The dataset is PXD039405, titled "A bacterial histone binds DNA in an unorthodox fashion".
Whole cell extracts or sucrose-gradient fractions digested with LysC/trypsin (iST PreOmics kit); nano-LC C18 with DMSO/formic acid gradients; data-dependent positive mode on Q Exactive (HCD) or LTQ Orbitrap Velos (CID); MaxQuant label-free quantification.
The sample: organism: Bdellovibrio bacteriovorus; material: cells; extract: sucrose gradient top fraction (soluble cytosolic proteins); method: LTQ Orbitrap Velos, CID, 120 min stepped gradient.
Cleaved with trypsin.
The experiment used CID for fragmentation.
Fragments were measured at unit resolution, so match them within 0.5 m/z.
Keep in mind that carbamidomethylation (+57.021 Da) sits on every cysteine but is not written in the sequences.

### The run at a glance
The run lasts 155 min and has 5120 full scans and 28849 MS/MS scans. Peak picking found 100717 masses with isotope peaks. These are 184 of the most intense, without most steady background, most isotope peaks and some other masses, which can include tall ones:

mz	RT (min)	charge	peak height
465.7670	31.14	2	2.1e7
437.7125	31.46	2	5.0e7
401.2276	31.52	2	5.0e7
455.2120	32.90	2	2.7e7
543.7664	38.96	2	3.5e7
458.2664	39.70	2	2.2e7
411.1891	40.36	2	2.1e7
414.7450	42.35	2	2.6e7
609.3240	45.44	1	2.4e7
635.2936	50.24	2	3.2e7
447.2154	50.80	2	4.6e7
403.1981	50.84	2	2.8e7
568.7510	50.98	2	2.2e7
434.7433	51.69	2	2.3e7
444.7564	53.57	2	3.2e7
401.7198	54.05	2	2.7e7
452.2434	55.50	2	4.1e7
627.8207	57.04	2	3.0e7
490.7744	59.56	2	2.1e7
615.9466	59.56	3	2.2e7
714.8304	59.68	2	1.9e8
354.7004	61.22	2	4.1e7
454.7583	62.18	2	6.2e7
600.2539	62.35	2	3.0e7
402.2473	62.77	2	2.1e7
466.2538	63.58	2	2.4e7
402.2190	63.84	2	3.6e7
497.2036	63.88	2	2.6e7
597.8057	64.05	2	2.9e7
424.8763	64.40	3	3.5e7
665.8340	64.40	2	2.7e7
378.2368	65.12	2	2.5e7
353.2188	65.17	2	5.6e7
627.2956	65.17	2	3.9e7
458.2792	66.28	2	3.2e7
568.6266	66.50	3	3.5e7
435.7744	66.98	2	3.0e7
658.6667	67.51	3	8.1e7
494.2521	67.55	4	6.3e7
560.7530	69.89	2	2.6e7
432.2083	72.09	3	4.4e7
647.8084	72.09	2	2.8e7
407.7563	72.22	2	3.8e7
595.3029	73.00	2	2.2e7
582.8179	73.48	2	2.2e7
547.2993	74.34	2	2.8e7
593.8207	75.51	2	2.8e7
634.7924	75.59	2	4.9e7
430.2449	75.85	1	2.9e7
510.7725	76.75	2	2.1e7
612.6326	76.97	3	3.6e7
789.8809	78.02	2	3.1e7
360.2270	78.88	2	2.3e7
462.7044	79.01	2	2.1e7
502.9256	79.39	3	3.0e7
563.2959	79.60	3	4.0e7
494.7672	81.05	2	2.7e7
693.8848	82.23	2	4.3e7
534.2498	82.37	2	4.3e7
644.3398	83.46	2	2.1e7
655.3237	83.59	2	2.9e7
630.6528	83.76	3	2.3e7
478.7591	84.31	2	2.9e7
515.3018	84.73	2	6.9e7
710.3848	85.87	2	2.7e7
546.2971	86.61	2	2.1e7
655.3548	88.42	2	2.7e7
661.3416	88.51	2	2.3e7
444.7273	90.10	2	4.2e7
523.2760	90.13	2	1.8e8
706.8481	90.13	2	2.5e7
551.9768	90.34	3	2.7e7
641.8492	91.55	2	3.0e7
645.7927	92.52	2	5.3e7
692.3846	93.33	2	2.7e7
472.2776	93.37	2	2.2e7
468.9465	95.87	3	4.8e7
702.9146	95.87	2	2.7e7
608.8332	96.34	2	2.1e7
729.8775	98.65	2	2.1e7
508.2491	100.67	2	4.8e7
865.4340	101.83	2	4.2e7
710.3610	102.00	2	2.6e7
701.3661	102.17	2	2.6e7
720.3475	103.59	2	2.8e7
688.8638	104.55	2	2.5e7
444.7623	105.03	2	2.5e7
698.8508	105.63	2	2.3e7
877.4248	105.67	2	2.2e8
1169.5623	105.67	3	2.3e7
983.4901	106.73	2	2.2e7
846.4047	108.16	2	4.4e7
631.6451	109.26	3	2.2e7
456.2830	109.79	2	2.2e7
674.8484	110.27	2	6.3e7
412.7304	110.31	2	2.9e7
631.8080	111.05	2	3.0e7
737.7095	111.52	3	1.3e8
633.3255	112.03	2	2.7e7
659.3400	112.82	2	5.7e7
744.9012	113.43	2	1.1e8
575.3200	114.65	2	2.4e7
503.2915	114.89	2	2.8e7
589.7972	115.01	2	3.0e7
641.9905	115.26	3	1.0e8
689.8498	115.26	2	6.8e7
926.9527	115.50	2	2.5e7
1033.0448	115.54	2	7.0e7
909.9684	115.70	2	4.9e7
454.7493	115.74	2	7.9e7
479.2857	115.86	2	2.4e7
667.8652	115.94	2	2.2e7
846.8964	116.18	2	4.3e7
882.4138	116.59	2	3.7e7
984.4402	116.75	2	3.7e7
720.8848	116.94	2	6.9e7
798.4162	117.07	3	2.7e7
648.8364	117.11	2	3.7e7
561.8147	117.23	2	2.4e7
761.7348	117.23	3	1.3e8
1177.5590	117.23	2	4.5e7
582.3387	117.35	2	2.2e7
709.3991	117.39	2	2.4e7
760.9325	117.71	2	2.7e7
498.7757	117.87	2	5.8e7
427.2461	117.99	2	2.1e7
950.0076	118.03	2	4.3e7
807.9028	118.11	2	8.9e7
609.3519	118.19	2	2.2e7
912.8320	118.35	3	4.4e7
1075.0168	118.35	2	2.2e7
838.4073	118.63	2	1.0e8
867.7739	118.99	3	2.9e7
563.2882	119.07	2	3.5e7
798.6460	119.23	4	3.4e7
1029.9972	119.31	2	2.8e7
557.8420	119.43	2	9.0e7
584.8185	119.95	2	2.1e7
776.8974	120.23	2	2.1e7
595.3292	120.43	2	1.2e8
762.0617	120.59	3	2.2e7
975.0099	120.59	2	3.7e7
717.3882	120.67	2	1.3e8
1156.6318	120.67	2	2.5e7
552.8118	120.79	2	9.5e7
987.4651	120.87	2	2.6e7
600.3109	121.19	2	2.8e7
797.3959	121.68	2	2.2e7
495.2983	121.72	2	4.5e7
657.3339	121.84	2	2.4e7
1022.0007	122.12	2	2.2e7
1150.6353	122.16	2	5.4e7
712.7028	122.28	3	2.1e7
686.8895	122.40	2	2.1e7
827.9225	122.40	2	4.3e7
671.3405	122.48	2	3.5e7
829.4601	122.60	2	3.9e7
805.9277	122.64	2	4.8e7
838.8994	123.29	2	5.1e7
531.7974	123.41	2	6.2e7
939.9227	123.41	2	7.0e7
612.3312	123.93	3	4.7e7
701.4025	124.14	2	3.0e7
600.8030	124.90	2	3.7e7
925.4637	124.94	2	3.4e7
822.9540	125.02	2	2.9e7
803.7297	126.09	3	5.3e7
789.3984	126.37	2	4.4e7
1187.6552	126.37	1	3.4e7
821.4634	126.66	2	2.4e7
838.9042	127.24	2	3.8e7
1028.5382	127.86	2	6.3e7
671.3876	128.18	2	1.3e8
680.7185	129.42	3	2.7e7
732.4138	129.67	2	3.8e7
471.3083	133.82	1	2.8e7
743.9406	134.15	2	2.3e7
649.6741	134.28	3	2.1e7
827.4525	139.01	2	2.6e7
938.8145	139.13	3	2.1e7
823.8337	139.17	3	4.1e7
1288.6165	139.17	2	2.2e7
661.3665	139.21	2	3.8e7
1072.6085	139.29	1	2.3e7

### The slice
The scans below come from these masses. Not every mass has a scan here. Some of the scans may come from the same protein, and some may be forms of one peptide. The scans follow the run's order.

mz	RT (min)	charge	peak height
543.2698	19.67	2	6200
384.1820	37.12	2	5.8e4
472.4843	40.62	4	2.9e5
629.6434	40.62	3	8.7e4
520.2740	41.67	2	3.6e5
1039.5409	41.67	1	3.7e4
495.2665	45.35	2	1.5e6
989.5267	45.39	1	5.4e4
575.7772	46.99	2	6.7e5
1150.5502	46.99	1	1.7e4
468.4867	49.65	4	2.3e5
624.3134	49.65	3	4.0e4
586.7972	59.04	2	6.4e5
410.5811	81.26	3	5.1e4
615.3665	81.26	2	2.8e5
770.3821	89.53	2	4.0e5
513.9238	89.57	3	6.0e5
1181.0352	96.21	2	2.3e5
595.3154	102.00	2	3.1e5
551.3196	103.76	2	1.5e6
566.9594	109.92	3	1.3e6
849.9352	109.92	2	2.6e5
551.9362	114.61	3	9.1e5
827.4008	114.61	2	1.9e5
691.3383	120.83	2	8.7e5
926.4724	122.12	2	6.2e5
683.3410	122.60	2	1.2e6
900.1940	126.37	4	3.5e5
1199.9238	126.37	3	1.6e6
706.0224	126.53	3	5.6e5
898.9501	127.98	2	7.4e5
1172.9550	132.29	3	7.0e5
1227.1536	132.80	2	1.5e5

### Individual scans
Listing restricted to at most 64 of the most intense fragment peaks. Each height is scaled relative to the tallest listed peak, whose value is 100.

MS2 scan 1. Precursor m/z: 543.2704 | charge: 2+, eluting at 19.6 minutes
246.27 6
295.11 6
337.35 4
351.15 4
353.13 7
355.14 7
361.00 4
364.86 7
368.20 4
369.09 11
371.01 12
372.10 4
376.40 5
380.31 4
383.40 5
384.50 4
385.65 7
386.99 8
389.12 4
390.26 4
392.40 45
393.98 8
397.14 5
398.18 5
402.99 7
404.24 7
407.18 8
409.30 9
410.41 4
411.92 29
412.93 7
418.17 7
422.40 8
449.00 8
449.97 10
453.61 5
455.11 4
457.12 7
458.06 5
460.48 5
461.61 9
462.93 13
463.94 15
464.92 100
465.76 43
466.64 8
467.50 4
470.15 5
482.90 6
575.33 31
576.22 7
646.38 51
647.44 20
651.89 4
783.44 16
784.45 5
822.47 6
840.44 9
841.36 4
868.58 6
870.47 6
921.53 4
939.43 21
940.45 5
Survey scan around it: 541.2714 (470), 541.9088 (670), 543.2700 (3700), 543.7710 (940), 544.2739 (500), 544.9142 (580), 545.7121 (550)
Putative peptide: GASSHAGNSAVK, almost certain, 99%
Source protein: Molybdopterin oxidoreductase, iron-sulfur binding subunit (hmoA, Q6MML9)
Peak assignments:
- y2, 246.27
- y4, 404.24
- y6, 575.33
- y7, 646.38
- y8, 783.44
- y8++, 392.40
- y9, 870.47
- b10, 840.44
- b11, 939.43
- b11-H2O, 921.53
- y6 isotope, 576.22
- y7 isotope, 647.44
- y8 isotope, 784.45
- b10 isotope, 841.36

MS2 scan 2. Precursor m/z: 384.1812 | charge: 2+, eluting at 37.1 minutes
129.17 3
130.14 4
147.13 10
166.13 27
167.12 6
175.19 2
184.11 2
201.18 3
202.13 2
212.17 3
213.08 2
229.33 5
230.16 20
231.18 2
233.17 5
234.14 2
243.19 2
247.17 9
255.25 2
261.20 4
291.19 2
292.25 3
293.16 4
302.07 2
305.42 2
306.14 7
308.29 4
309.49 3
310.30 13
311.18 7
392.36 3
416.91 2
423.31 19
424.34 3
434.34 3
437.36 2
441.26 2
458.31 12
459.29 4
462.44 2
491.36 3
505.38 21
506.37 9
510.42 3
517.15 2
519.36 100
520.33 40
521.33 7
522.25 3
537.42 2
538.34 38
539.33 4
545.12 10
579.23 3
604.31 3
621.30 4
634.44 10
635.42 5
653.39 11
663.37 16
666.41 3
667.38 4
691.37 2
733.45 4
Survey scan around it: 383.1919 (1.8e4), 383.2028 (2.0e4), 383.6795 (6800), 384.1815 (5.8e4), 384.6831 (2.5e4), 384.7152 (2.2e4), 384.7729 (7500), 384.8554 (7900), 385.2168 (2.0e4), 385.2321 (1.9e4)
Putative peptide: no confident match

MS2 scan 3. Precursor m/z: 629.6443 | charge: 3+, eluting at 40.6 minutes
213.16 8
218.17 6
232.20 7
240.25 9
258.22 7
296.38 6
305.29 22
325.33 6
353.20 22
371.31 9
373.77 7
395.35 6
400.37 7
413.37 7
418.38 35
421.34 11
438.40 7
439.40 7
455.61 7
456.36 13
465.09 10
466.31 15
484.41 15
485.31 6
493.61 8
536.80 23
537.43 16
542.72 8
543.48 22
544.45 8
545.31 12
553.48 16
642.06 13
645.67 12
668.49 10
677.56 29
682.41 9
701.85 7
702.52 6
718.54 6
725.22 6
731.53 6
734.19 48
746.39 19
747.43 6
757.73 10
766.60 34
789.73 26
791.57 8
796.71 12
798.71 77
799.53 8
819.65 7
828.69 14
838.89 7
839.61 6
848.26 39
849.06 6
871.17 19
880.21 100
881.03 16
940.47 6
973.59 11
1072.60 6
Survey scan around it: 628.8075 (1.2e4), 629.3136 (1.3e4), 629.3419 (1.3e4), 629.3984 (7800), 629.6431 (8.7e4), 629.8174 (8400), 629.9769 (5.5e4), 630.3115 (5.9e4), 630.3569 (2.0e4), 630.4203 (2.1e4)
Putative peptide: KYELAITQGHHTM(ox)EGR, almost certain, 99%
Source protein: Molybdopterin oxidoreductase, iron-sulfur binding subunit (hmoA, Q6MML9)
Peak assignments:
- y2, 232.20
- y5++, 305.29
- y6, 746.39
- y6++, 373.77
- y8, 940.47
- y11++, 642.06
- y12++, 677.56
- y13++, 734.19
- y14++, 798.71
- y15++, 880.21
- b3, 421.34
- b6, 718.54
- b14++, 828.69
- y12-H2O++, 668.49
- b15-H2O++ or b15-NH3++, 848.26
- y6 isotope, 747.43

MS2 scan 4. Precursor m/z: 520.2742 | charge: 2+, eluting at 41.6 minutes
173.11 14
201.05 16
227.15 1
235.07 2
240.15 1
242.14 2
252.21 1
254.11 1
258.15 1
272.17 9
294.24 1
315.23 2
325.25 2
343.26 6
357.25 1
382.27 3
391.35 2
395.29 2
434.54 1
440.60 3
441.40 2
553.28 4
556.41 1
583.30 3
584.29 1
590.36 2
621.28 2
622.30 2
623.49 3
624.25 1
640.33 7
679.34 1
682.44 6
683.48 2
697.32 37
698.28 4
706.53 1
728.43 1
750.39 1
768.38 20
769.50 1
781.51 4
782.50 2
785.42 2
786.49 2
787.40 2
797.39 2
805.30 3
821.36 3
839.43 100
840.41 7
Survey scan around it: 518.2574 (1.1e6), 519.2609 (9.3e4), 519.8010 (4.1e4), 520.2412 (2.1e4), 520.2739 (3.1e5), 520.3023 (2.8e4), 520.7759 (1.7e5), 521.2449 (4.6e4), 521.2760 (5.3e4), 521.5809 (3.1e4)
Putative peptide: TVAAGSSATFK, almost certain, 99%
Source protein: Molybdopterin oxidoreductase, iron-sulfur binding subunit (hmoA, Q6MML9)
Peak assignments:
- y3, 395.29
- y5, 553.28
- y6, 640.33
- y7, 697.32
- y8, 768.38
- y9, 839.43
- b2, 201.05
- b3, 272.17
- b4, 343.26
- y9-H2O, 821.36
- b5-H2O, 382.27
- a2, 173.11
- a4, 315.23
- y7 isotope, 698.28
- y8 isotope, 769.50
- y9 isotope, 840.41

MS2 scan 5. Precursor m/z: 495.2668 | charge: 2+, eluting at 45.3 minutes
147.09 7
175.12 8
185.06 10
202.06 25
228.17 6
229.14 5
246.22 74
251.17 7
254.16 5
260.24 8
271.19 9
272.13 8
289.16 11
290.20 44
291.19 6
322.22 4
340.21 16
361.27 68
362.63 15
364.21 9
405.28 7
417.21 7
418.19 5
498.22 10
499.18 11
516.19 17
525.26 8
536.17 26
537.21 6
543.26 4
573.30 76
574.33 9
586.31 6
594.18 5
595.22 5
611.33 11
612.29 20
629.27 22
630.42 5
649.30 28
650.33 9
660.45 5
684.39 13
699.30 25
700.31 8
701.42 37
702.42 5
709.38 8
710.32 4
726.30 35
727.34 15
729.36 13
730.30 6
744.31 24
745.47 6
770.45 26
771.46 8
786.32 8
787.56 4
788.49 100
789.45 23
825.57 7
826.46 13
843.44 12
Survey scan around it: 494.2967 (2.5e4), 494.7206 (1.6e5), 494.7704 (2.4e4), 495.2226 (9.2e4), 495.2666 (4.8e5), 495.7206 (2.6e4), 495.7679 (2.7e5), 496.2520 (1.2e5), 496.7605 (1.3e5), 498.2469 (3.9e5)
Putative peptide: SNSQVIDVK, almost certain, 99%
Source protein: Molybdopterin oxidoreductase, iron-sulfur binding subunit (hmoA, Q6MML9)
Peak assignments:
- y1, 147.09
- y2, 246.22
- y3, 361.27
- y5, 573.30
- y6, 701.42
- y7, 788.49
- b2, 202.06
- b3, 289.16
- b4, 417.21
- b5, 516.19
- b6, 629.27
- b7, 744.31
- b8, 843.44
- y2-H2O, 228.17
- y6-NH3, 684.39
- y7-H2O, 770.45
- b2-NH3, 185.06
- b3-H2O, 271.19
- b5-H2O, 498.22
- b5-NH3, 499.18
- b6-H2O, 611.33
- b6-NH3, 612.29
- b7-H2O, 726.30
- b8-NH3, 826.46
- y5 isotope, 574.33
- b6 isotope, 630.42
- y6 isotope, 702.42
- b7 isotope, 745.47
- y7 isotope, 789.45

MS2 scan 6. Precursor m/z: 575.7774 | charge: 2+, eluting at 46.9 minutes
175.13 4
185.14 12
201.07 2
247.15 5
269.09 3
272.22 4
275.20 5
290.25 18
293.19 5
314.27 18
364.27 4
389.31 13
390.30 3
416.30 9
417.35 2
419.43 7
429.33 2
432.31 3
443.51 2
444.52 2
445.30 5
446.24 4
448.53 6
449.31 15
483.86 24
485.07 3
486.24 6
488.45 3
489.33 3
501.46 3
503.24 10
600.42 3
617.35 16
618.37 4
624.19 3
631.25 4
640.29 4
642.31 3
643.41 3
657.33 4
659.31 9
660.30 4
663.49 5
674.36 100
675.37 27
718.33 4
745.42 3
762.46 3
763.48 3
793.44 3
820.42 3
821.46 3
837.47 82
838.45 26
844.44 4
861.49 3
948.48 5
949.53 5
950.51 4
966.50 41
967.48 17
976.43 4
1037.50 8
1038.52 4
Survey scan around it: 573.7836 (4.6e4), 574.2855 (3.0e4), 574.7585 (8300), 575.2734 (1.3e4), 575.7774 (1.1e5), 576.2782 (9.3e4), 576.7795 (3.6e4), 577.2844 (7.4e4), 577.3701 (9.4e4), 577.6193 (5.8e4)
Putative peptide: LAEYGNNVDR, almost certain, 99%
Source protein: HPt domain-containing protein (Bd1818, Q6MM29)
Peak assignments:
- y1, 175.13
- y2, 290.25
- y3, 389.31
- y4, 503.24
- y5, 617.35
- y6, 674.36
- y7, 837.47
- y8, 966.50
- y8++, 483.86
- y9, 1037.50
- b2, 185.14
- b3, 314.27
- b7, 762.46
- b8, 861.49
- b9, 976.43
- y2-H2O, 272.22
- y4-NH3, 486.24
- y5-NH3, 600.42
- y6-NH3, 657.33
- y7-NH3, 820.42
- y8-NH3, 949.53
- b6-NH3, 631.25
- b7-NH3, 745.42
- b8-NH3, 844.44
- a4, 449.31
- y3 isotope, 390.30
- y5 isotope, 618.37
- y6 isotope, 675.37
- y7 isotope, 838.45
- y8 isotope, 967.48
- y9 isotope, 1038.52

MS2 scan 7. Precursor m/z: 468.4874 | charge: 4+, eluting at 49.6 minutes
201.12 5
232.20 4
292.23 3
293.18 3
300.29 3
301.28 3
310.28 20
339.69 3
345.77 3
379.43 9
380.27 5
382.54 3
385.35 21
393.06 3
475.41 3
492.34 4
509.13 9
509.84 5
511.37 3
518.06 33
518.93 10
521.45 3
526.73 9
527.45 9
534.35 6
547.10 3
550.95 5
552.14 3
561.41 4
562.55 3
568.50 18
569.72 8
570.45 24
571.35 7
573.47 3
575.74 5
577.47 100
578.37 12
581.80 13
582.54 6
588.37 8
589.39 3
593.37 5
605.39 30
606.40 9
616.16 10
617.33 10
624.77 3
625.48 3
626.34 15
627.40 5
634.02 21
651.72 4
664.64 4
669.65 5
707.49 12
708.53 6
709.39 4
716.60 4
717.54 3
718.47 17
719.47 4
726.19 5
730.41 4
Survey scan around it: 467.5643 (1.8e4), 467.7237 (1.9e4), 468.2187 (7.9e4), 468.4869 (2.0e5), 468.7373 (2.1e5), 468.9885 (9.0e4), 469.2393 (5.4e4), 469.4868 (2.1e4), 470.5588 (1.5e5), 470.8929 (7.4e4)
Relative to scan 3, this peptide measures about 15.99 Da lighter. Recurring here: that scan's b6 and y2. Moved by the same mass, divided by the ion's charge: that scan's y6 to 730.41, y11++ to 634.02.
Putative peptide: KYELAITQGHHTMEGR, almost certain, 99%
Source protein: Molybdopterin oxidoreductase, iron-sulfur binding subunit (hmoA, Q6MML9)
Peak assignments:
- y2, 232.20
- y4, 492.34
- y5, 593.37
- y6, 730.41
- y9++, 526.73
- y10++, 577.47
- y10+++, 385.35
- y11++, 634.02
- y15+++, 581.80
- b2, 292.23
- b4, 534.35
- b5, 605.39
- b6, 718.47
- b5-NH3, 588.37
- b5-NH3 isotope, 589.39
- b5 isotope, 606.40
- b6 isotope, 719.47

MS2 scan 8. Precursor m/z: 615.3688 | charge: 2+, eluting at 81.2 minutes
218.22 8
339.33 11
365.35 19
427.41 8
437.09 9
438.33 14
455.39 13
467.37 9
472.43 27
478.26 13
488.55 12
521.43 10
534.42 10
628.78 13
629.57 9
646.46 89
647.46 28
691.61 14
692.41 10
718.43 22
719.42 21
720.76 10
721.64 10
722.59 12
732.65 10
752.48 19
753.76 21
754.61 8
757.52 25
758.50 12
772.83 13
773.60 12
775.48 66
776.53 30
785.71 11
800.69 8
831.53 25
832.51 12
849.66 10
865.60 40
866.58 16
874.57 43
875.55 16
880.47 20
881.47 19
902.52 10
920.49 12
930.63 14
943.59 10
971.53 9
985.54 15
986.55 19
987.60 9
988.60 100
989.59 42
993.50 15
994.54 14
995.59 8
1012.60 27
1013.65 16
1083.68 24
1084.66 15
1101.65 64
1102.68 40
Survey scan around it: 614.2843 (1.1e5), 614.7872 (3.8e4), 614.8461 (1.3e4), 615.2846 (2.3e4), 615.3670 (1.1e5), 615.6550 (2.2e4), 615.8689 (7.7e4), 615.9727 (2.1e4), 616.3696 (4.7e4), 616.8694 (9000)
Putative peptide: KLNVEPALFAK, almost certain, 99%
Source protein: Molybdopterin oxidoreductase, iron-sulfur binding subunit (hmoA, Q6MML9)
Peak assignments:
- y2, 218.22
- y3, 365.35
- y4, 478.26
- y6, 646.46
- y7, 775.48
- y8, 874.57
- y9, 988.60
- y10, 1101.65
- b4, 455.39
- b7, 752.48
- b8, 865.60
- b9, 1012.60
- b10, 1083.68
- y7-H2O, 757.52
- y9-NH3, 971.53
- b3-NH3, 339.33
- b4-NH3, 438.33
- a4, 427.41
- y6 isotope, 647.46
- y7 isotope, 776.53
- b8 isotope, 866.58
- y8 isotope, 875.55
- y9 isotope, 989.59
- b9 isotope, 1013.65
- y10 isotope, 1102.68

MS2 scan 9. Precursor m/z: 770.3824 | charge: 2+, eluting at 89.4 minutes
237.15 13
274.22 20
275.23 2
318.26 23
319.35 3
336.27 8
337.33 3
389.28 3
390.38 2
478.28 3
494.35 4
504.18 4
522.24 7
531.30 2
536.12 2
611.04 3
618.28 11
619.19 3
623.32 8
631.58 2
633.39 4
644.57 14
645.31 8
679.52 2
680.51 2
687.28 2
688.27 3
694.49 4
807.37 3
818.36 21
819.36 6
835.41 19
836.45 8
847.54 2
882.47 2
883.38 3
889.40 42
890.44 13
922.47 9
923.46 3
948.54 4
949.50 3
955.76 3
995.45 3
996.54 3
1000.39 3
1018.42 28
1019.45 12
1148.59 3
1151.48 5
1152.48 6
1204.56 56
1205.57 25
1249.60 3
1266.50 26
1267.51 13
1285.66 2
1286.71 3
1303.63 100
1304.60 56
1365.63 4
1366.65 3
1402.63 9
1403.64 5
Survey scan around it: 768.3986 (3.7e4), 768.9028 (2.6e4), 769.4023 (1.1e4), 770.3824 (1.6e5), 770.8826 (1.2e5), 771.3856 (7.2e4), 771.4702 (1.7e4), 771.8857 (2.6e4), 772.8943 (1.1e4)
Putative peptide: HVVWEALSNDDVR, almost certain, 99%
Source protein: Molybdopterin oxidoreductase, iron-sulfur binding subunit (hmoA, Q6MML9)
Peak assignments:
- y2, 274.22
- y3, 389.28
- y5, 618.28
- y7, 818.36
- y8, 889.40
- y9, 1018.42
- y10, 1204.56
- y11, 1303.63
- y12, 1402.63
- b2, 237.15
- b3, 336.27
- b4, 522.24
- b7, 835.41
- b8, 922.47
- b10, 1151.48
- b11, 1266.50
- b12, 1365.63
- y6-H2O, 687.28
- y6-NH3, 688.27
- y9-H2O, 1000.39
- y11-H2O, 1285.66
- b3-H2O, 318.26
- b5-H2O, 633.39
- b11-NH3, 1249.60
- a4, 494.35
- a5, 623.32
- y5 isotope, 619.19
- y7 isotope, 819.36
- b7 isotope, 836.45
- y8 isotope, 890.44
- b8 isotope, 923.46
- y10 isotope, 1205.57
- b11 isotope, 1267.51
- y11 isotope, 1304.60
- b12 isotope, 1366.65
- y12 isotope, 1403.64

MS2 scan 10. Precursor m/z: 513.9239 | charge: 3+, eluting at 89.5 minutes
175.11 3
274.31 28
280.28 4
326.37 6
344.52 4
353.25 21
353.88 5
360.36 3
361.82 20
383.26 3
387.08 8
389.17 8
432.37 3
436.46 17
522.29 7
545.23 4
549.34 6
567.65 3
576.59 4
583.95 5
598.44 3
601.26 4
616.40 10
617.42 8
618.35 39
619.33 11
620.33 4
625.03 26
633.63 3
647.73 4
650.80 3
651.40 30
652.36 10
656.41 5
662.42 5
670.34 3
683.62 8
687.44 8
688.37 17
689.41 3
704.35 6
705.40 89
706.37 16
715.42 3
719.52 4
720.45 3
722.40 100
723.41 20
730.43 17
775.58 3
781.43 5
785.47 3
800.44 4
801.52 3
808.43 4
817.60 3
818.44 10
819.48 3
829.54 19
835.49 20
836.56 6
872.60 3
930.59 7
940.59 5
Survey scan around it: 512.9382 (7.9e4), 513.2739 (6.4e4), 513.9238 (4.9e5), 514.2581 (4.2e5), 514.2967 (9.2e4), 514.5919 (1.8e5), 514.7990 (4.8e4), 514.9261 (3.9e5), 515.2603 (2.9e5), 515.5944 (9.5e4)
Same neutral mass as scan 9, in a different charge state and at about the same time. The peaks in common include scan 9's b4, b7, y2, y3, y5 and y7.
Putative peptide: HVVWEALSNDDVR, almost certain, 99%
Source protein: Molybdopterin oxidoreductase, iron-sulfur binding subunit (hmoA, Q6MML9)
Peak assignments:
- y1, 175.11
- y2, 274.31
- y3, 389.17
- y5, 618.35
- y6, 705.40
- y7, 818.44
- b4, 522.29
- b5, 651.40
- b6, 722.40
- b6++, 361.82
- b7, 835.49
- y5-NH3, 601.26
- y6-NH3, 688.37
- y7-H2O, 800.44
- y8-H2O++, 436.46
- b6-H2O, 704.35
- b11-H2O++, 625.03
- y5 isotope, 619.33
- y6-NH3 isotope, 689.41
- y6 isotope, 706.37
- b6 isotope, 723.41
- y7 isotope, 819.48
- b7 isotope, 836.56

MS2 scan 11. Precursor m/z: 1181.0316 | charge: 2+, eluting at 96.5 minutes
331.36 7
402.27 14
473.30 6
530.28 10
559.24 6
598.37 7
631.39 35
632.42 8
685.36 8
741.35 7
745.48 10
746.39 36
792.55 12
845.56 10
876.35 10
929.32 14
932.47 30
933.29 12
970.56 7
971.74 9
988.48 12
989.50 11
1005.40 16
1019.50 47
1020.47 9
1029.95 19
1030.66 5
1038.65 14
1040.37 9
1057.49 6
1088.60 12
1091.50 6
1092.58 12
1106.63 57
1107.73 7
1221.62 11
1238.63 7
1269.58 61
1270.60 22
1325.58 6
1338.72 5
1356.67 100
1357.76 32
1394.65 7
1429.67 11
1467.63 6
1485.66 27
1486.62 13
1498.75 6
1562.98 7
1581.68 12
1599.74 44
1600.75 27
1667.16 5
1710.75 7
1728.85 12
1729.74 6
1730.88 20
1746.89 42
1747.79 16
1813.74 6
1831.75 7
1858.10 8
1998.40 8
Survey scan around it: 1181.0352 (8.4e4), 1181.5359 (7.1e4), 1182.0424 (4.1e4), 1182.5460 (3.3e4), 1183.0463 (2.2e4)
Putative peptide: WVSNQFNESYSSSVDTGAAPSK, almost certain, 99%
Source protein: HPt domain-containing protein (Bd1818, Q6MM29)
Peak assignments:
- y3, 331.36
- y4, 402.27
- y5, 473.30
- y6, 530.28
- y7, 631.39
- y8, 746.39
- y9, 845.56
- y10, 932.47
- y11, 1019.50
- y12, 1106.63
- y13, 1269.58
- y14, 1356.67
- y15, 1485.66
- y16, 1599.74
- y17, 1746.89
- y20++, 1038.65
- b7, 876.35
- b8, 1005.40
- b9, 1092.58
- b12, 1429.67
- b15, 1730.88
- b16, 1831.75
- y12-H2O, 1088.60
- y14-H2O, 1338.72
- y15-H2O, 1467.63
- y16-H2O, 1581.68
- y17-H2O, 1728.85
- b5-NH3, 598.37
- b6-NH3, 745.48
- b8-NH3, 988.48
- b10-NH3, 1238.63
- b11-NH3, 1325.58
- b13-H2O, 1498.75
- b16-H2O, 1813.74
- y7 isotope, 632.42
- y10 isotope, 933.29
- y11 isotope, 1020.47
- y12 isotope, 1107.73
- y13 isotope, 1270.60
- y14 isotope, 1357.76
- y15 isotope, 1486.62
- y16 isotope, 1600.75
- y17 isotope, 1747.79

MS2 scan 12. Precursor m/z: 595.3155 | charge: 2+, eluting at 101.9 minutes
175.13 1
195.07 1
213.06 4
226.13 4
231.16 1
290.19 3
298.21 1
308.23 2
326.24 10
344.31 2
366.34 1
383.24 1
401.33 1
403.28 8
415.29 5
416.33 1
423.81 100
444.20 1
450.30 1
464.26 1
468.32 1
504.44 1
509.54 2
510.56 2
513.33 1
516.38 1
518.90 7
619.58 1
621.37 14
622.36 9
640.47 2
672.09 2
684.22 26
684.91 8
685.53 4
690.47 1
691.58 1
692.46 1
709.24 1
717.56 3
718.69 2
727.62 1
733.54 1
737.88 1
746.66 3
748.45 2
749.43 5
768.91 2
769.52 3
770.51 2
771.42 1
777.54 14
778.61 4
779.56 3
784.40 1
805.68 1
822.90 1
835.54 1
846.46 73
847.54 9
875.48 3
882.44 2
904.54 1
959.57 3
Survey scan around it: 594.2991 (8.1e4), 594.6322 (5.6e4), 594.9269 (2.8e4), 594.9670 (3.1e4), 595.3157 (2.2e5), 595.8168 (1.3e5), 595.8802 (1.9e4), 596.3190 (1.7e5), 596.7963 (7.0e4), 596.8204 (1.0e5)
Putative peptide: ETIPQAFIDR, almost certain, 99%
Source protein: HPt domain-containing protein (Bd1818, Q6MM29)
Peak assignments:
- y2, 290.19
- y3, 403.28
- y5, 621.37
- y6, 749.43
- y7, 846.46
- y7++, 423.81
- y8, 959.57
- b3, 344.31
- b6, 640.47
- b2-H2O, 213.06
- b3-H2O, 326.24
- b7-H2O, 769.52
- b8-H2O, 882.44
- y7 isotope, 847.54

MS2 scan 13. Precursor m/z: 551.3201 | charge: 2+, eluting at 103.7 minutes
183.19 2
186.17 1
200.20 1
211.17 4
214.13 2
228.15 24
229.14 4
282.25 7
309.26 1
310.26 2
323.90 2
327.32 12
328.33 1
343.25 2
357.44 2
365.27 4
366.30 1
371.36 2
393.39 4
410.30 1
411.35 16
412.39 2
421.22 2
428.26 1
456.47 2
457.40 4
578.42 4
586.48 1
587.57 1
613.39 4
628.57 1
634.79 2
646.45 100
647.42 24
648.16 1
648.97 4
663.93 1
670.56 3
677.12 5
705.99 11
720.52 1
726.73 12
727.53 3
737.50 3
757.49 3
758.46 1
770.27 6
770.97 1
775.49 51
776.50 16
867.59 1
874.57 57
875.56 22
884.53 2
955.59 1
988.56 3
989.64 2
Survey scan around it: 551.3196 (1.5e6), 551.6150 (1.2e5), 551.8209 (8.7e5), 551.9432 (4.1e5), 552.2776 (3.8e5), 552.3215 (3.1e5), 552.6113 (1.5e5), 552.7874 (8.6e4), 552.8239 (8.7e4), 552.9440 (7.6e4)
Against scan 8, the neutral mass is about 128.10 Da lighter. Shared peaks include scan 8's y3, y6, y7, y8 and y9. Shifted by that mass: scan 8's b4 to 327.32 (b3 here), b8 to 737.50 (b7 here), b9 to 884.53 (b8 here), b10 to 955.59 (b9 here).
Putative peptide: LNVEPALFAK, almost certain, 99%
Source protein: Molybdopterin oxidoreductase, iron-sulfur binding subunit (hmoA, Q6MML9)
Peak assignments:
- y3, 365.27
- y6, 646.45
- y6++, 323.90
- y7, 775.49
- y8, 874.57
- y9, 988.56
- b2, 228.15
- b3, 327.32
- b7, 737.50
- b8, 884.53
- b9, 955.59
- y7-H2O, 757.49
- b2-NH3, 211.17
- b3-NH3, 310.26
- y3 isotope, 366.30
- y6 isotope, 647.42
- y7 isotope, 776.50
- y8 isotope, 875.56
- y9 isotope, 989.64

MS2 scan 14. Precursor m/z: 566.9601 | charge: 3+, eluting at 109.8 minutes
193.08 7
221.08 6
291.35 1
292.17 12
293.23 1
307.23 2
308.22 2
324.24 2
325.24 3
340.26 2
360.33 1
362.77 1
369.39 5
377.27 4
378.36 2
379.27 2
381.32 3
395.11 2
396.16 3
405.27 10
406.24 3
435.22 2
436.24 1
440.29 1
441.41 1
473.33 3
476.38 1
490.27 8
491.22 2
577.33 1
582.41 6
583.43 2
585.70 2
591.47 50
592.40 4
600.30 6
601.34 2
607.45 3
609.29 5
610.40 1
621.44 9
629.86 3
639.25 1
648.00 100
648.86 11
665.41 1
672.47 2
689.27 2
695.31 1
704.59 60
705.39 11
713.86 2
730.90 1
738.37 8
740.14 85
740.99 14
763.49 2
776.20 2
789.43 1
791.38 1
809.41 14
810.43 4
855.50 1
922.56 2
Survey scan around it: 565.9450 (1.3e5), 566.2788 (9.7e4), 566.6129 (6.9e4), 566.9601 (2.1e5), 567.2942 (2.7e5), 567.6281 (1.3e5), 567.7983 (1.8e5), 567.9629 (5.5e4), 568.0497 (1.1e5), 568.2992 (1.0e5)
Putative peptide: GYALLEEWHAAPSVR, almost certain, 99%
Source protein: Molybdopterin oxidoreductase, iron-sulfur binding subunit (hmoA, Q6MML9)
Peak assignments:
- y6, 600.30
- y7++, 369.39
- y10++, 591.47
- y11++, 648.00
- y12++, 704.59
- y13++, 740.14
- b2, 221.08
- b3, 292.17
- b4, 405.27
- b11++, 621.44
- a2, 193.08
- a4, 377.27
- a5, 490.27
- b4 isotope, 406.24
- y6 isotope, 601.34

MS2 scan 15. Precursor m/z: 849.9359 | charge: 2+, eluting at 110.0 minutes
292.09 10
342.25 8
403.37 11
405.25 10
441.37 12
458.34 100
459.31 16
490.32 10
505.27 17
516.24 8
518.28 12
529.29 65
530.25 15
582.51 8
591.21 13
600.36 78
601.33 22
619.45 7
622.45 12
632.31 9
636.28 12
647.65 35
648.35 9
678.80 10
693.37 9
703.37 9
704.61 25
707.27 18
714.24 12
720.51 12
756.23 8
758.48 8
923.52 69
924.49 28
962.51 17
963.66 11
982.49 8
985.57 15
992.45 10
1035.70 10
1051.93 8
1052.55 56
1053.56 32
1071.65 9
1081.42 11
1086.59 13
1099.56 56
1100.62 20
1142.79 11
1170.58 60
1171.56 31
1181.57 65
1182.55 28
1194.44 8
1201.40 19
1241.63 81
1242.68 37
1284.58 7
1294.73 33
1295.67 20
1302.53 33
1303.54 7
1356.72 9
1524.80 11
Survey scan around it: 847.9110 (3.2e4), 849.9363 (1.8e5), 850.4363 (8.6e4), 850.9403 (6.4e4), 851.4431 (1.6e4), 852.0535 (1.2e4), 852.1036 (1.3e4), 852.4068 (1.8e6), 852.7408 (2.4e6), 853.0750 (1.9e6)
Same neutral mass as scan 14, at another charge and at about the same time. Shared peaks include scan 14's b3, b4 and y6.
Putative peptide: GYALLEEWHAAPSVR, almost certain, 99%
Source protein: Molybdopterin oxidoreductase, iron-sulfur binding subunit (hmoA, Q6MML9)
Peak assignments:
- y4, 458.34
- y5, 529.29
- y6, 600.36
- y8, 923.52
- y9, 1052.55
- y10, 1181.57
- y11, 1294.73
- b3, 292.09
- b4, 405.25
- b5, 518.28
- b8, 962.51
- b9, 1099.56
- b10, 1170.58
- b11, 1241.63
- b14, 1524.80
- y4-NH3, 441.37
- b7-H2O, 758.48
- a5, 490.32
- a6, 619.45
- y12++ or b13-H2O++, 704.61
- y4 isotope, 459.31
- y5 isotope, 530.25
- y6 isotope, 601.33
- y8 isotope, 924.49
- b8 isotope, 963.66
- y9 isotope, 1053.56
- b9 isotope, 1100.62
- b10 isotope, 1171.56
- y10 isotope, 1182.55
- b11 isotope, 1242.68
- y11 isotope, 1295.67

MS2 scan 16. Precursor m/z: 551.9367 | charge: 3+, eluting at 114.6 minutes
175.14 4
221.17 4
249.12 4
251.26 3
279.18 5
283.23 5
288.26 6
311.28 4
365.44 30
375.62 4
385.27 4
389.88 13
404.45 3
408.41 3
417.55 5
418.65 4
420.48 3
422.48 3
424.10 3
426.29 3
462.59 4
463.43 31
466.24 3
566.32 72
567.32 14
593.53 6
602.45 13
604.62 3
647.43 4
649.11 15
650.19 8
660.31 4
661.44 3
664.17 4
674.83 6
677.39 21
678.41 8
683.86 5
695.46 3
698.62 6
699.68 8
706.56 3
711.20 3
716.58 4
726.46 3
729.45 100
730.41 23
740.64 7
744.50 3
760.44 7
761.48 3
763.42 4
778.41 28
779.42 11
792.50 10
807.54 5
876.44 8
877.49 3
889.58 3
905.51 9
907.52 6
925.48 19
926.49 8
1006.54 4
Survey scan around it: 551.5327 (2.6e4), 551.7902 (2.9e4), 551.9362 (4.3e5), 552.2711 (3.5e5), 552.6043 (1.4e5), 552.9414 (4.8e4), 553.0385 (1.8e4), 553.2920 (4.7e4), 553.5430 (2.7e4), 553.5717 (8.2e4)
Putative peptide: LRDYETFYDYLR, almost certain, 99%
Source protein: Molybdopterin oxidoreductase, iron-sulfur binding subunit (hmoA, Q6MML9)
Peak assignments:
- y1, 175.14
- y2, 288.26
- y4, 566.32
- y5, 729.45
- y5++, 365.44
- y6, 876.44
- b3, 385.27
- b5, 677.39
- b6, 778.41
- b6++, 389.88
- b7, 925.48
- b7++, 463.43
- b9++, 602.45
- b5-NH3, 660.31
- b6-H2O, 760.44
- y4 isotope, 567.32
- b5 isotope, 678.41
- y5 isotope, 730.41
- b6-H2O isotope, 761.48
- b6 isotope, 779.42
- y6 isotope, 877.49
- b7 isotope, 926.49

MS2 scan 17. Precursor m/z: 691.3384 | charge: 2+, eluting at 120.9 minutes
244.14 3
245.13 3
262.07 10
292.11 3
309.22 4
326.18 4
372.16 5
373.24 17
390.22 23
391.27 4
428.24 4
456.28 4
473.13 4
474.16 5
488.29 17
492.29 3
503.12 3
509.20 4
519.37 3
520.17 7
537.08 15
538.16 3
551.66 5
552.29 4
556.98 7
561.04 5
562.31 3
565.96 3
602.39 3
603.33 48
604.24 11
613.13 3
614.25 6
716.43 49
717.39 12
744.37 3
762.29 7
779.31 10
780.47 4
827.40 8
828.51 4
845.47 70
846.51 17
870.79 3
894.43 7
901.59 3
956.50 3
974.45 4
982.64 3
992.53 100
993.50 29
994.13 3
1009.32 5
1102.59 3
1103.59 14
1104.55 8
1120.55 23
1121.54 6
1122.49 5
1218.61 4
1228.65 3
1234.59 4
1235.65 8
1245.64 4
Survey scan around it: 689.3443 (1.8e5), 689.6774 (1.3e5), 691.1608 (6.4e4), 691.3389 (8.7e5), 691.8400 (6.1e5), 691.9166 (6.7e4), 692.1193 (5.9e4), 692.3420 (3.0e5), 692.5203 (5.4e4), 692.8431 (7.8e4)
Putative peptide: M(ox)NQFEIDDLLK, almost certain, 99%
Source protein: HPt domain-containing protein (Bd1818, Q6MM29)
Peak assignments:
- y3, 373.24
- y4, 488.29
- y5, 603.33
- y6, 716.43
- y7, 845.47
- y8, 992.53
- y9, 1120.55
- y10, 1234.59
- b2, 262.07
- b3, 390.22
- b4, 537.08
- b6, 779.31
- b7, 894.43
- b8, 1009.32
- b9, 1122.49
- b10, 1235.65
- y7-H2O, 827.40
- y8-H2O, 974.45
- y9-H2O, 1102.59
- y9-NH3, 1103.59
- b2-H2O, 244.14
- b3-H2O, 372.16
- b4-NH3, 520.17
- b6-NH3, 762.29
- b10-NH3, 1218.61
- a4, 509.20
- b3 isotope, 391.27
- b4 isotope, 538.16
- y5 isotope, 604.24
- y6 isotope, 717.39
- b6 isotope, 780.47
- y7 isotope, 846.51
- y8 isotope, 993.50
- y9 isotope, 1121.54

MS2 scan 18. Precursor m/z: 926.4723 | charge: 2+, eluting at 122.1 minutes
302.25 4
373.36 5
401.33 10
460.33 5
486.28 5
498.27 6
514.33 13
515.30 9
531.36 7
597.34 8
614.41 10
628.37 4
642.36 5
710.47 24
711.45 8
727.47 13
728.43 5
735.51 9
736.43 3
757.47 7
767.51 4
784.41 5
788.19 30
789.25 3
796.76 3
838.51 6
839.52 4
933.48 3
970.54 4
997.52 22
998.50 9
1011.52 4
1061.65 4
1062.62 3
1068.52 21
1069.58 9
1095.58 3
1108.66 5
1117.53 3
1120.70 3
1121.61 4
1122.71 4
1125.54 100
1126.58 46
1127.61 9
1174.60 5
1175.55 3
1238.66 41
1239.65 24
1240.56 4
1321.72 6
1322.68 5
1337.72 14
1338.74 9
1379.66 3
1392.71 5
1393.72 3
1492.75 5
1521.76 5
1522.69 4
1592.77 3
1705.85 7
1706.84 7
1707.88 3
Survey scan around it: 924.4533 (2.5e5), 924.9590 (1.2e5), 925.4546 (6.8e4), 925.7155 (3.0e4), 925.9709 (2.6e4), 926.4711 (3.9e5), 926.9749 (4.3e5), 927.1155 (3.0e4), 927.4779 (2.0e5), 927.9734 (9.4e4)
Putative peptide: VNPGFVLGADM(ox)GFAEAIK, almost certain, 99%
Source protein: Molybdopterin oxidoreductase, iron-sulfur binding subunit (hmoA, Q6MML9)
Peak assignments:
- y4, 460.33
- y5, 531.36
- y7, 735.51
- y9, 997.52
- y10, 1068.52
- y11, 1125.54
- y12, 1238.66
- y13, 1337.72
- b5, 515.30
- b6, 614.41
- b7, 727.47
- b8, 784.41
- b10, 970.54
- b11, 1117.53
- b12, 1174.60
- b13, 1321.72
- b14, 1392.71
- b15, 1521.76
- b16, 1592.77
- b17, 1705.85
- y5-NH3, 514.33
- b5-NH3, 498.27
- b6-NH3, 597.34
- b7-NH3, 710.47
- b8-NH3, 767.51
- b9-NH3, 838.51
- b7-NH3 isotope, 711.45
- b7 isotope, 728.43
- y7 isotope, 736.43
- b9-NH3 isotope, 839.52
- y9 isotope, 998.50
- y10 isotope, 1069.58
- y11 isotope, 1126.58
- b12 isotope, 1175.55
- y12 isotope, 1239.65
- b13 isotope, 1322.68
- y13 isotope, 1338.74
- b14 isotope, 1393.72
- b15 isotope, 1522.69
- b17 isotope, 1706.84

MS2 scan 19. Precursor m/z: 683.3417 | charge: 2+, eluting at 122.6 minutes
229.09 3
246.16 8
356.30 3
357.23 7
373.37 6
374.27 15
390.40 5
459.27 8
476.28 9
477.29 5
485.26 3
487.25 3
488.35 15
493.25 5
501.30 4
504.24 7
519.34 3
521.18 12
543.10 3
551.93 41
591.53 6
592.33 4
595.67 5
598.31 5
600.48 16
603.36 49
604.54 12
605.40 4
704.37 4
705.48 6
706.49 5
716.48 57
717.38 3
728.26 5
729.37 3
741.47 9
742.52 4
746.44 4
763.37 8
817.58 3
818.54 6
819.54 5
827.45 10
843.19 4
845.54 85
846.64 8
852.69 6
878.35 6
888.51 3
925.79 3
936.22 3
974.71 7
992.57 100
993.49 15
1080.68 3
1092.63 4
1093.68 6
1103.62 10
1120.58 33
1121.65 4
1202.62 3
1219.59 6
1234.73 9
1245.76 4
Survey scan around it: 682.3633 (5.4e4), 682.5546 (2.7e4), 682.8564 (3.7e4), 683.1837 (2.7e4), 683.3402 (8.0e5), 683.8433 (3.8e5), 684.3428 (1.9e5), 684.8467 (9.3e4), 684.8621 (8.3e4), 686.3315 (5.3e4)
Relative to scan 17, this peptide measures about 15.99 Da lighter. The peaks in common include scan 17's y3, y4, y5, y6, y7, y8, y9 and y10. Moved by the same mass: that scan's b2 to 246.16, b3 to 374.27, b4 to 521.18, b6 to 763.37, b7 to 878.35.
Putative peptide: MNQFEIDDLLK, almost certain, 99%
Source protein: HPt domain-containing protein (Bd1818, Q6MM29)
Peak assignments:
- y3, 373.37
- y4, 488.35
- y5, 603.36
- y6, 716.48
- y7, 845.54
- y8, 992.57
- y9, 1120.58
- y10, 1234.73
- b2, 246.16
- b3, 374.27
- b4, 521.18
- b6, 763.37
- b7, 878.35
- b8, 993.49
- b10, 1219.59
- y7-H2O, 827.45
- y9-NH3, 1103.62
- y9-H2O++, 551.93
- b2-NH3, 229.09
- b3-NH3, 357.23
- b4-NH3, 504.24
- b6-NH3, 746.44
- b10-NH3, 1202.62
- a4, 493.25
- y5 isotope, 604.54
- y6 isotope, 717.38
- y7 isotope, 846.64
- y9 isotope, 1121.65

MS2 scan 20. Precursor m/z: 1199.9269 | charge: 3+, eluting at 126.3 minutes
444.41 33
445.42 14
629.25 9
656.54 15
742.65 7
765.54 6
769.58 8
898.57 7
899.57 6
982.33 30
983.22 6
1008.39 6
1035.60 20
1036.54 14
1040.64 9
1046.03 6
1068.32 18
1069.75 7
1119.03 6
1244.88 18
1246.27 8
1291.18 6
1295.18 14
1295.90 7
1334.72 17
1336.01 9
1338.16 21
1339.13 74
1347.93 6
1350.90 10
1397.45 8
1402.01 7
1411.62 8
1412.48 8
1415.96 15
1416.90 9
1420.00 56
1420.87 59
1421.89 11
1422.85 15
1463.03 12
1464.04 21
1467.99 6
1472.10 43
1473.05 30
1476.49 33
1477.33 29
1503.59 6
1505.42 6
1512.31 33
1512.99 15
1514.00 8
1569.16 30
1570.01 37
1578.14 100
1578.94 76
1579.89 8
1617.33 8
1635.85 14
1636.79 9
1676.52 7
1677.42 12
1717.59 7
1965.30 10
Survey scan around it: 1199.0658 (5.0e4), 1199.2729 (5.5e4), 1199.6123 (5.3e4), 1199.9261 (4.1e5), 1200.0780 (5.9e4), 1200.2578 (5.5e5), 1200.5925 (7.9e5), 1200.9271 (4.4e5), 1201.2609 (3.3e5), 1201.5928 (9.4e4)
Putative peptide: EGFELALYSTSQHGDGSLANVSWLHELPDPVTK, highly likely, 90%
Source protein: Molybdopterin oxidoreductase, iron-sulfur binding subunit (hmoA, Q6MML9)
Peak assignments:
- y4, 444.41
- y6, 656.54
- y7, 769.58
- y8, 898.57
- y9, 1035.60
- y11, 1334.72
- y18++, 982.33
- y20++, 1068.32
- y25++, 1338.16
- y26++, 1420.00
- y27++, 1476.49
- y29+++, 1046.03
- b15, 1635.85
- b25++, 1350.90
- b27++, 1472.10
- b29++, 1578.14
- b6-H2O, 629.25
- b7-H2O, 742.65
- b27-H2O++, 1463.03
- b30-H2O++, 1617.33
- b32-H2O++, 1717.59
- y9 isotope, 1036.54
- b15 isotope, 1636.79

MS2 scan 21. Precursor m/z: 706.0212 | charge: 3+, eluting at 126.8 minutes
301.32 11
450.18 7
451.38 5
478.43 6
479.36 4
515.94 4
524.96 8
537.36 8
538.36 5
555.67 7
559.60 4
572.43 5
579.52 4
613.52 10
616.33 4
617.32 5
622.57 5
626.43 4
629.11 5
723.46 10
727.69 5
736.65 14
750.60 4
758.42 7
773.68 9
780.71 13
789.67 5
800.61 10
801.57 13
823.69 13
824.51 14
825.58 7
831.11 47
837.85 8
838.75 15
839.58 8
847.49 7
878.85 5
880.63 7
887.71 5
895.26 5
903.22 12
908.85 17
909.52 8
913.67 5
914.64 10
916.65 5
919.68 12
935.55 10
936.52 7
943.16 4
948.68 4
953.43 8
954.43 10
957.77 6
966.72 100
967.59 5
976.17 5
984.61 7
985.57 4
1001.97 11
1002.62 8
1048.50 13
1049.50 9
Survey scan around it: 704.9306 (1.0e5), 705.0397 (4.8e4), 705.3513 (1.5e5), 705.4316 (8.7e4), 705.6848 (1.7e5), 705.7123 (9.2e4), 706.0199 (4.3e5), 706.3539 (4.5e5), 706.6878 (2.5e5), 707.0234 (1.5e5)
Putative peptide: no peptide assigned

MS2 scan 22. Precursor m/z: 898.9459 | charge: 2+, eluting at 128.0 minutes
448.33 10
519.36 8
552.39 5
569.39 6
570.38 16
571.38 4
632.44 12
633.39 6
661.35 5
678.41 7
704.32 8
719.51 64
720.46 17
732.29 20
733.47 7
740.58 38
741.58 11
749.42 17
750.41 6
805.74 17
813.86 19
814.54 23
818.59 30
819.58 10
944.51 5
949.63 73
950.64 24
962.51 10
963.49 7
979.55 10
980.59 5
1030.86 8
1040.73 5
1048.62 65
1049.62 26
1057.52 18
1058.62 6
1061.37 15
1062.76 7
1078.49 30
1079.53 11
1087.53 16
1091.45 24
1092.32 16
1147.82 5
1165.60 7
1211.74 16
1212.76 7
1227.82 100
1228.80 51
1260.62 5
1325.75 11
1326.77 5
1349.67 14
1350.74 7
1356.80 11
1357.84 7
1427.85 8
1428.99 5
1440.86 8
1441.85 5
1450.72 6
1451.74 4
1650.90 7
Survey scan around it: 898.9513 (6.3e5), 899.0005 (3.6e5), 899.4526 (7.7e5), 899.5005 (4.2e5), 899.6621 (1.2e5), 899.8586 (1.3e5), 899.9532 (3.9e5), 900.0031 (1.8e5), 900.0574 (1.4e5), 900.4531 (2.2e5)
Putative peptide: AVWDNYVMVSLATAEK, almost certain, 99%
Source protein: Molybdopterin oxidoreductase, iron-sulfur binding subunit (hmoA, Q6MML9)
Peak assignments:
- y4, 448.33
- y5, 519.36
- y6, 632.44
- y7, 719.51
- y8, 818.59
- y9, 949.63
- y10, 1048.62
- y11, 1211.74
- y12, 1325.75
- y13, 1440.86
- y14++, 813.86
- b6, 749.42
- b8, 979.55
- b9, 1078.49
- b10, 1165.60
- b12, 1349.67
- b13, 1450.72
- b15, 1650.90
- b5-NH3, 569.39
- b6-NH3, 732.29
- b8-NH3, 962.51
- b11-H2O, 1260.62
- y6 isotope, 633.39
- y7 isotope, 720.46
- b6-NH3 isotope, 733.47
- b6 isotope, 750.41
- y8 isotope, 819.58
- y9 isotope, 950.64
- b8-NH3 isotope, 963.49
- b8 isotope, 980.59
- y10 isotope, 1049.62
- b9 isotope, 1079.53
- y11 isotope, 1212.76
- y12 isotope, 1326.77
- b12 isotope, 1350.74
- y13 isotope, 1441.85
- b13 isotope, 1451.74

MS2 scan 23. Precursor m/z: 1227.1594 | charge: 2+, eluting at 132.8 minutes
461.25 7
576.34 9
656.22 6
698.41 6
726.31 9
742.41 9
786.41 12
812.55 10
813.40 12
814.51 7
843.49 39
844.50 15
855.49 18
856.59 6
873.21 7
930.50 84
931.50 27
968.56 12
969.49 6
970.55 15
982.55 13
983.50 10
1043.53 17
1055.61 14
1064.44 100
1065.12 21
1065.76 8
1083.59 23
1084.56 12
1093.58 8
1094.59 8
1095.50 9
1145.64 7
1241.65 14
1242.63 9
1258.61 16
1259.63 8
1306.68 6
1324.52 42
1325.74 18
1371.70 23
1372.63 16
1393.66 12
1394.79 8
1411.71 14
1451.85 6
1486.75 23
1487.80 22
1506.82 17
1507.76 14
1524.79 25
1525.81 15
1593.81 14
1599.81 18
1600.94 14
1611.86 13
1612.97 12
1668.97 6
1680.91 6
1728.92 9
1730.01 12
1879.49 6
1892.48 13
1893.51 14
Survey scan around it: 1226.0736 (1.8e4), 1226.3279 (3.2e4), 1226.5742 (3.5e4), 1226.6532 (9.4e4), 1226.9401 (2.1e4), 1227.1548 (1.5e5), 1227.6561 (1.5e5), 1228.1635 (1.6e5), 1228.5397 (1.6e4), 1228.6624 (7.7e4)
Putative peptide: unknown

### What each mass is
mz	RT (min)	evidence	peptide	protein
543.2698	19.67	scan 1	GASSHAGNSAVK	hmoA
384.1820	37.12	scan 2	unknown	-
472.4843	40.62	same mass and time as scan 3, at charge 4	KYELAITQGHHTM(ox)EGR	hmoA
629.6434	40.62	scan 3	KYELAITQGHHTM(ox)EGR	hmoA
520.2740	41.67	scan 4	TVAAGSSATFK	hmoA
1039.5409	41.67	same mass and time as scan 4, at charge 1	TVAAGSSATFK	hmoA
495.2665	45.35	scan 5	SNSQVIDVK	hmoA
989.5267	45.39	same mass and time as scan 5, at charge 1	SNSQVIDVK	hmoA
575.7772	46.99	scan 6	LAEYGNNVDR	HPt domain-containing protein (Q6MM29)
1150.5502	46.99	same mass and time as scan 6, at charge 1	LAEYGNNVDR	HPt domain-containing protein (Q6MM29)
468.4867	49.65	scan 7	KYELAITQGHHTMEGR	hmoA
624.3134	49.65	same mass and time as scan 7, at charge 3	KYELAITQGHHTMEGR	hmoA
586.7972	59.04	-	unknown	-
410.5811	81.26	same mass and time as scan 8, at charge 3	KLNVEPALFAK	hmoA
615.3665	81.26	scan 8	KLNVEPALFAK	hmoA
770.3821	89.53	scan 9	HVVWEALSNDDVR	hmoA
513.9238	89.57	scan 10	HVVWEALSNDDVR	hmoA
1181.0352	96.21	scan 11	WVSNQFNESYSSSVDTGAAPSK	HPt domain-containing protein (Q6MM29)
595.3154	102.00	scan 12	ETIPQAFIDR	HPt domain-containing protein (Q6MM29)
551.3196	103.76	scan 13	LNVEPALFAK	hmoA
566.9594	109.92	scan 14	GYALLEEWHAAPSVR	hmoA
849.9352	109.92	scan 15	GYALLEEWHAAPSVR	hmoA
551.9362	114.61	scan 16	LRDYETFYDYLR	hmoA
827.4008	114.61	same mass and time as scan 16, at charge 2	LRDYETFYDYLR	hmoA
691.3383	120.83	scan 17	M(ox)NQFEIDDLLK	HPt domain-containing protein (Q6MM29)
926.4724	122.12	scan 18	VNPGFVLGADM(ox)GFAEAIK	hmoA
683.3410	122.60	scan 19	MNQFEIDDLLK	HPt domain-containing protein (Q6MM29)
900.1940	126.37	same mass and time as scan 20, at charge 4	EGFELALYSTSQHGDGSLANVSWLHELPDPVTK	hmoA
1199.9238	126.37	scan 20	EGFELALYSTSQHGDGSLANVSWLHELPDPVTK	hmoA
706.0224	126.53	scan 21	unknown	-
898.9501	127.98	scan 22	AVWDNYVMVSLATAEK	hmoA
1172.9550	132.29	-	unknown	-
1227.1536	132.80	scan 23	unknown	-

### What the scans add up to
- Scans 1, 3, 4, 5, 7, 8, 9, 10, 13, 14, 15, 16, 18, 20 and 22: 12 peptides of Molybdopterin oxidoreductase, iron-sulfur binding subunit (hmoA, Q6MML9). These scans cover residues 164-172, 216-228, 326-337, 349-359, 442-459, 535-546, 603-651, 717-727, 732-747 and 991-1005 of its 1033 residues.
- Scans 6, 11, 12, 17 and 19: 4 peptides of HPt domain-containing protein (Bd1818, Q6MM29). These scans cover residues 51-60, 135-144 and 147-179 of its 183 residues.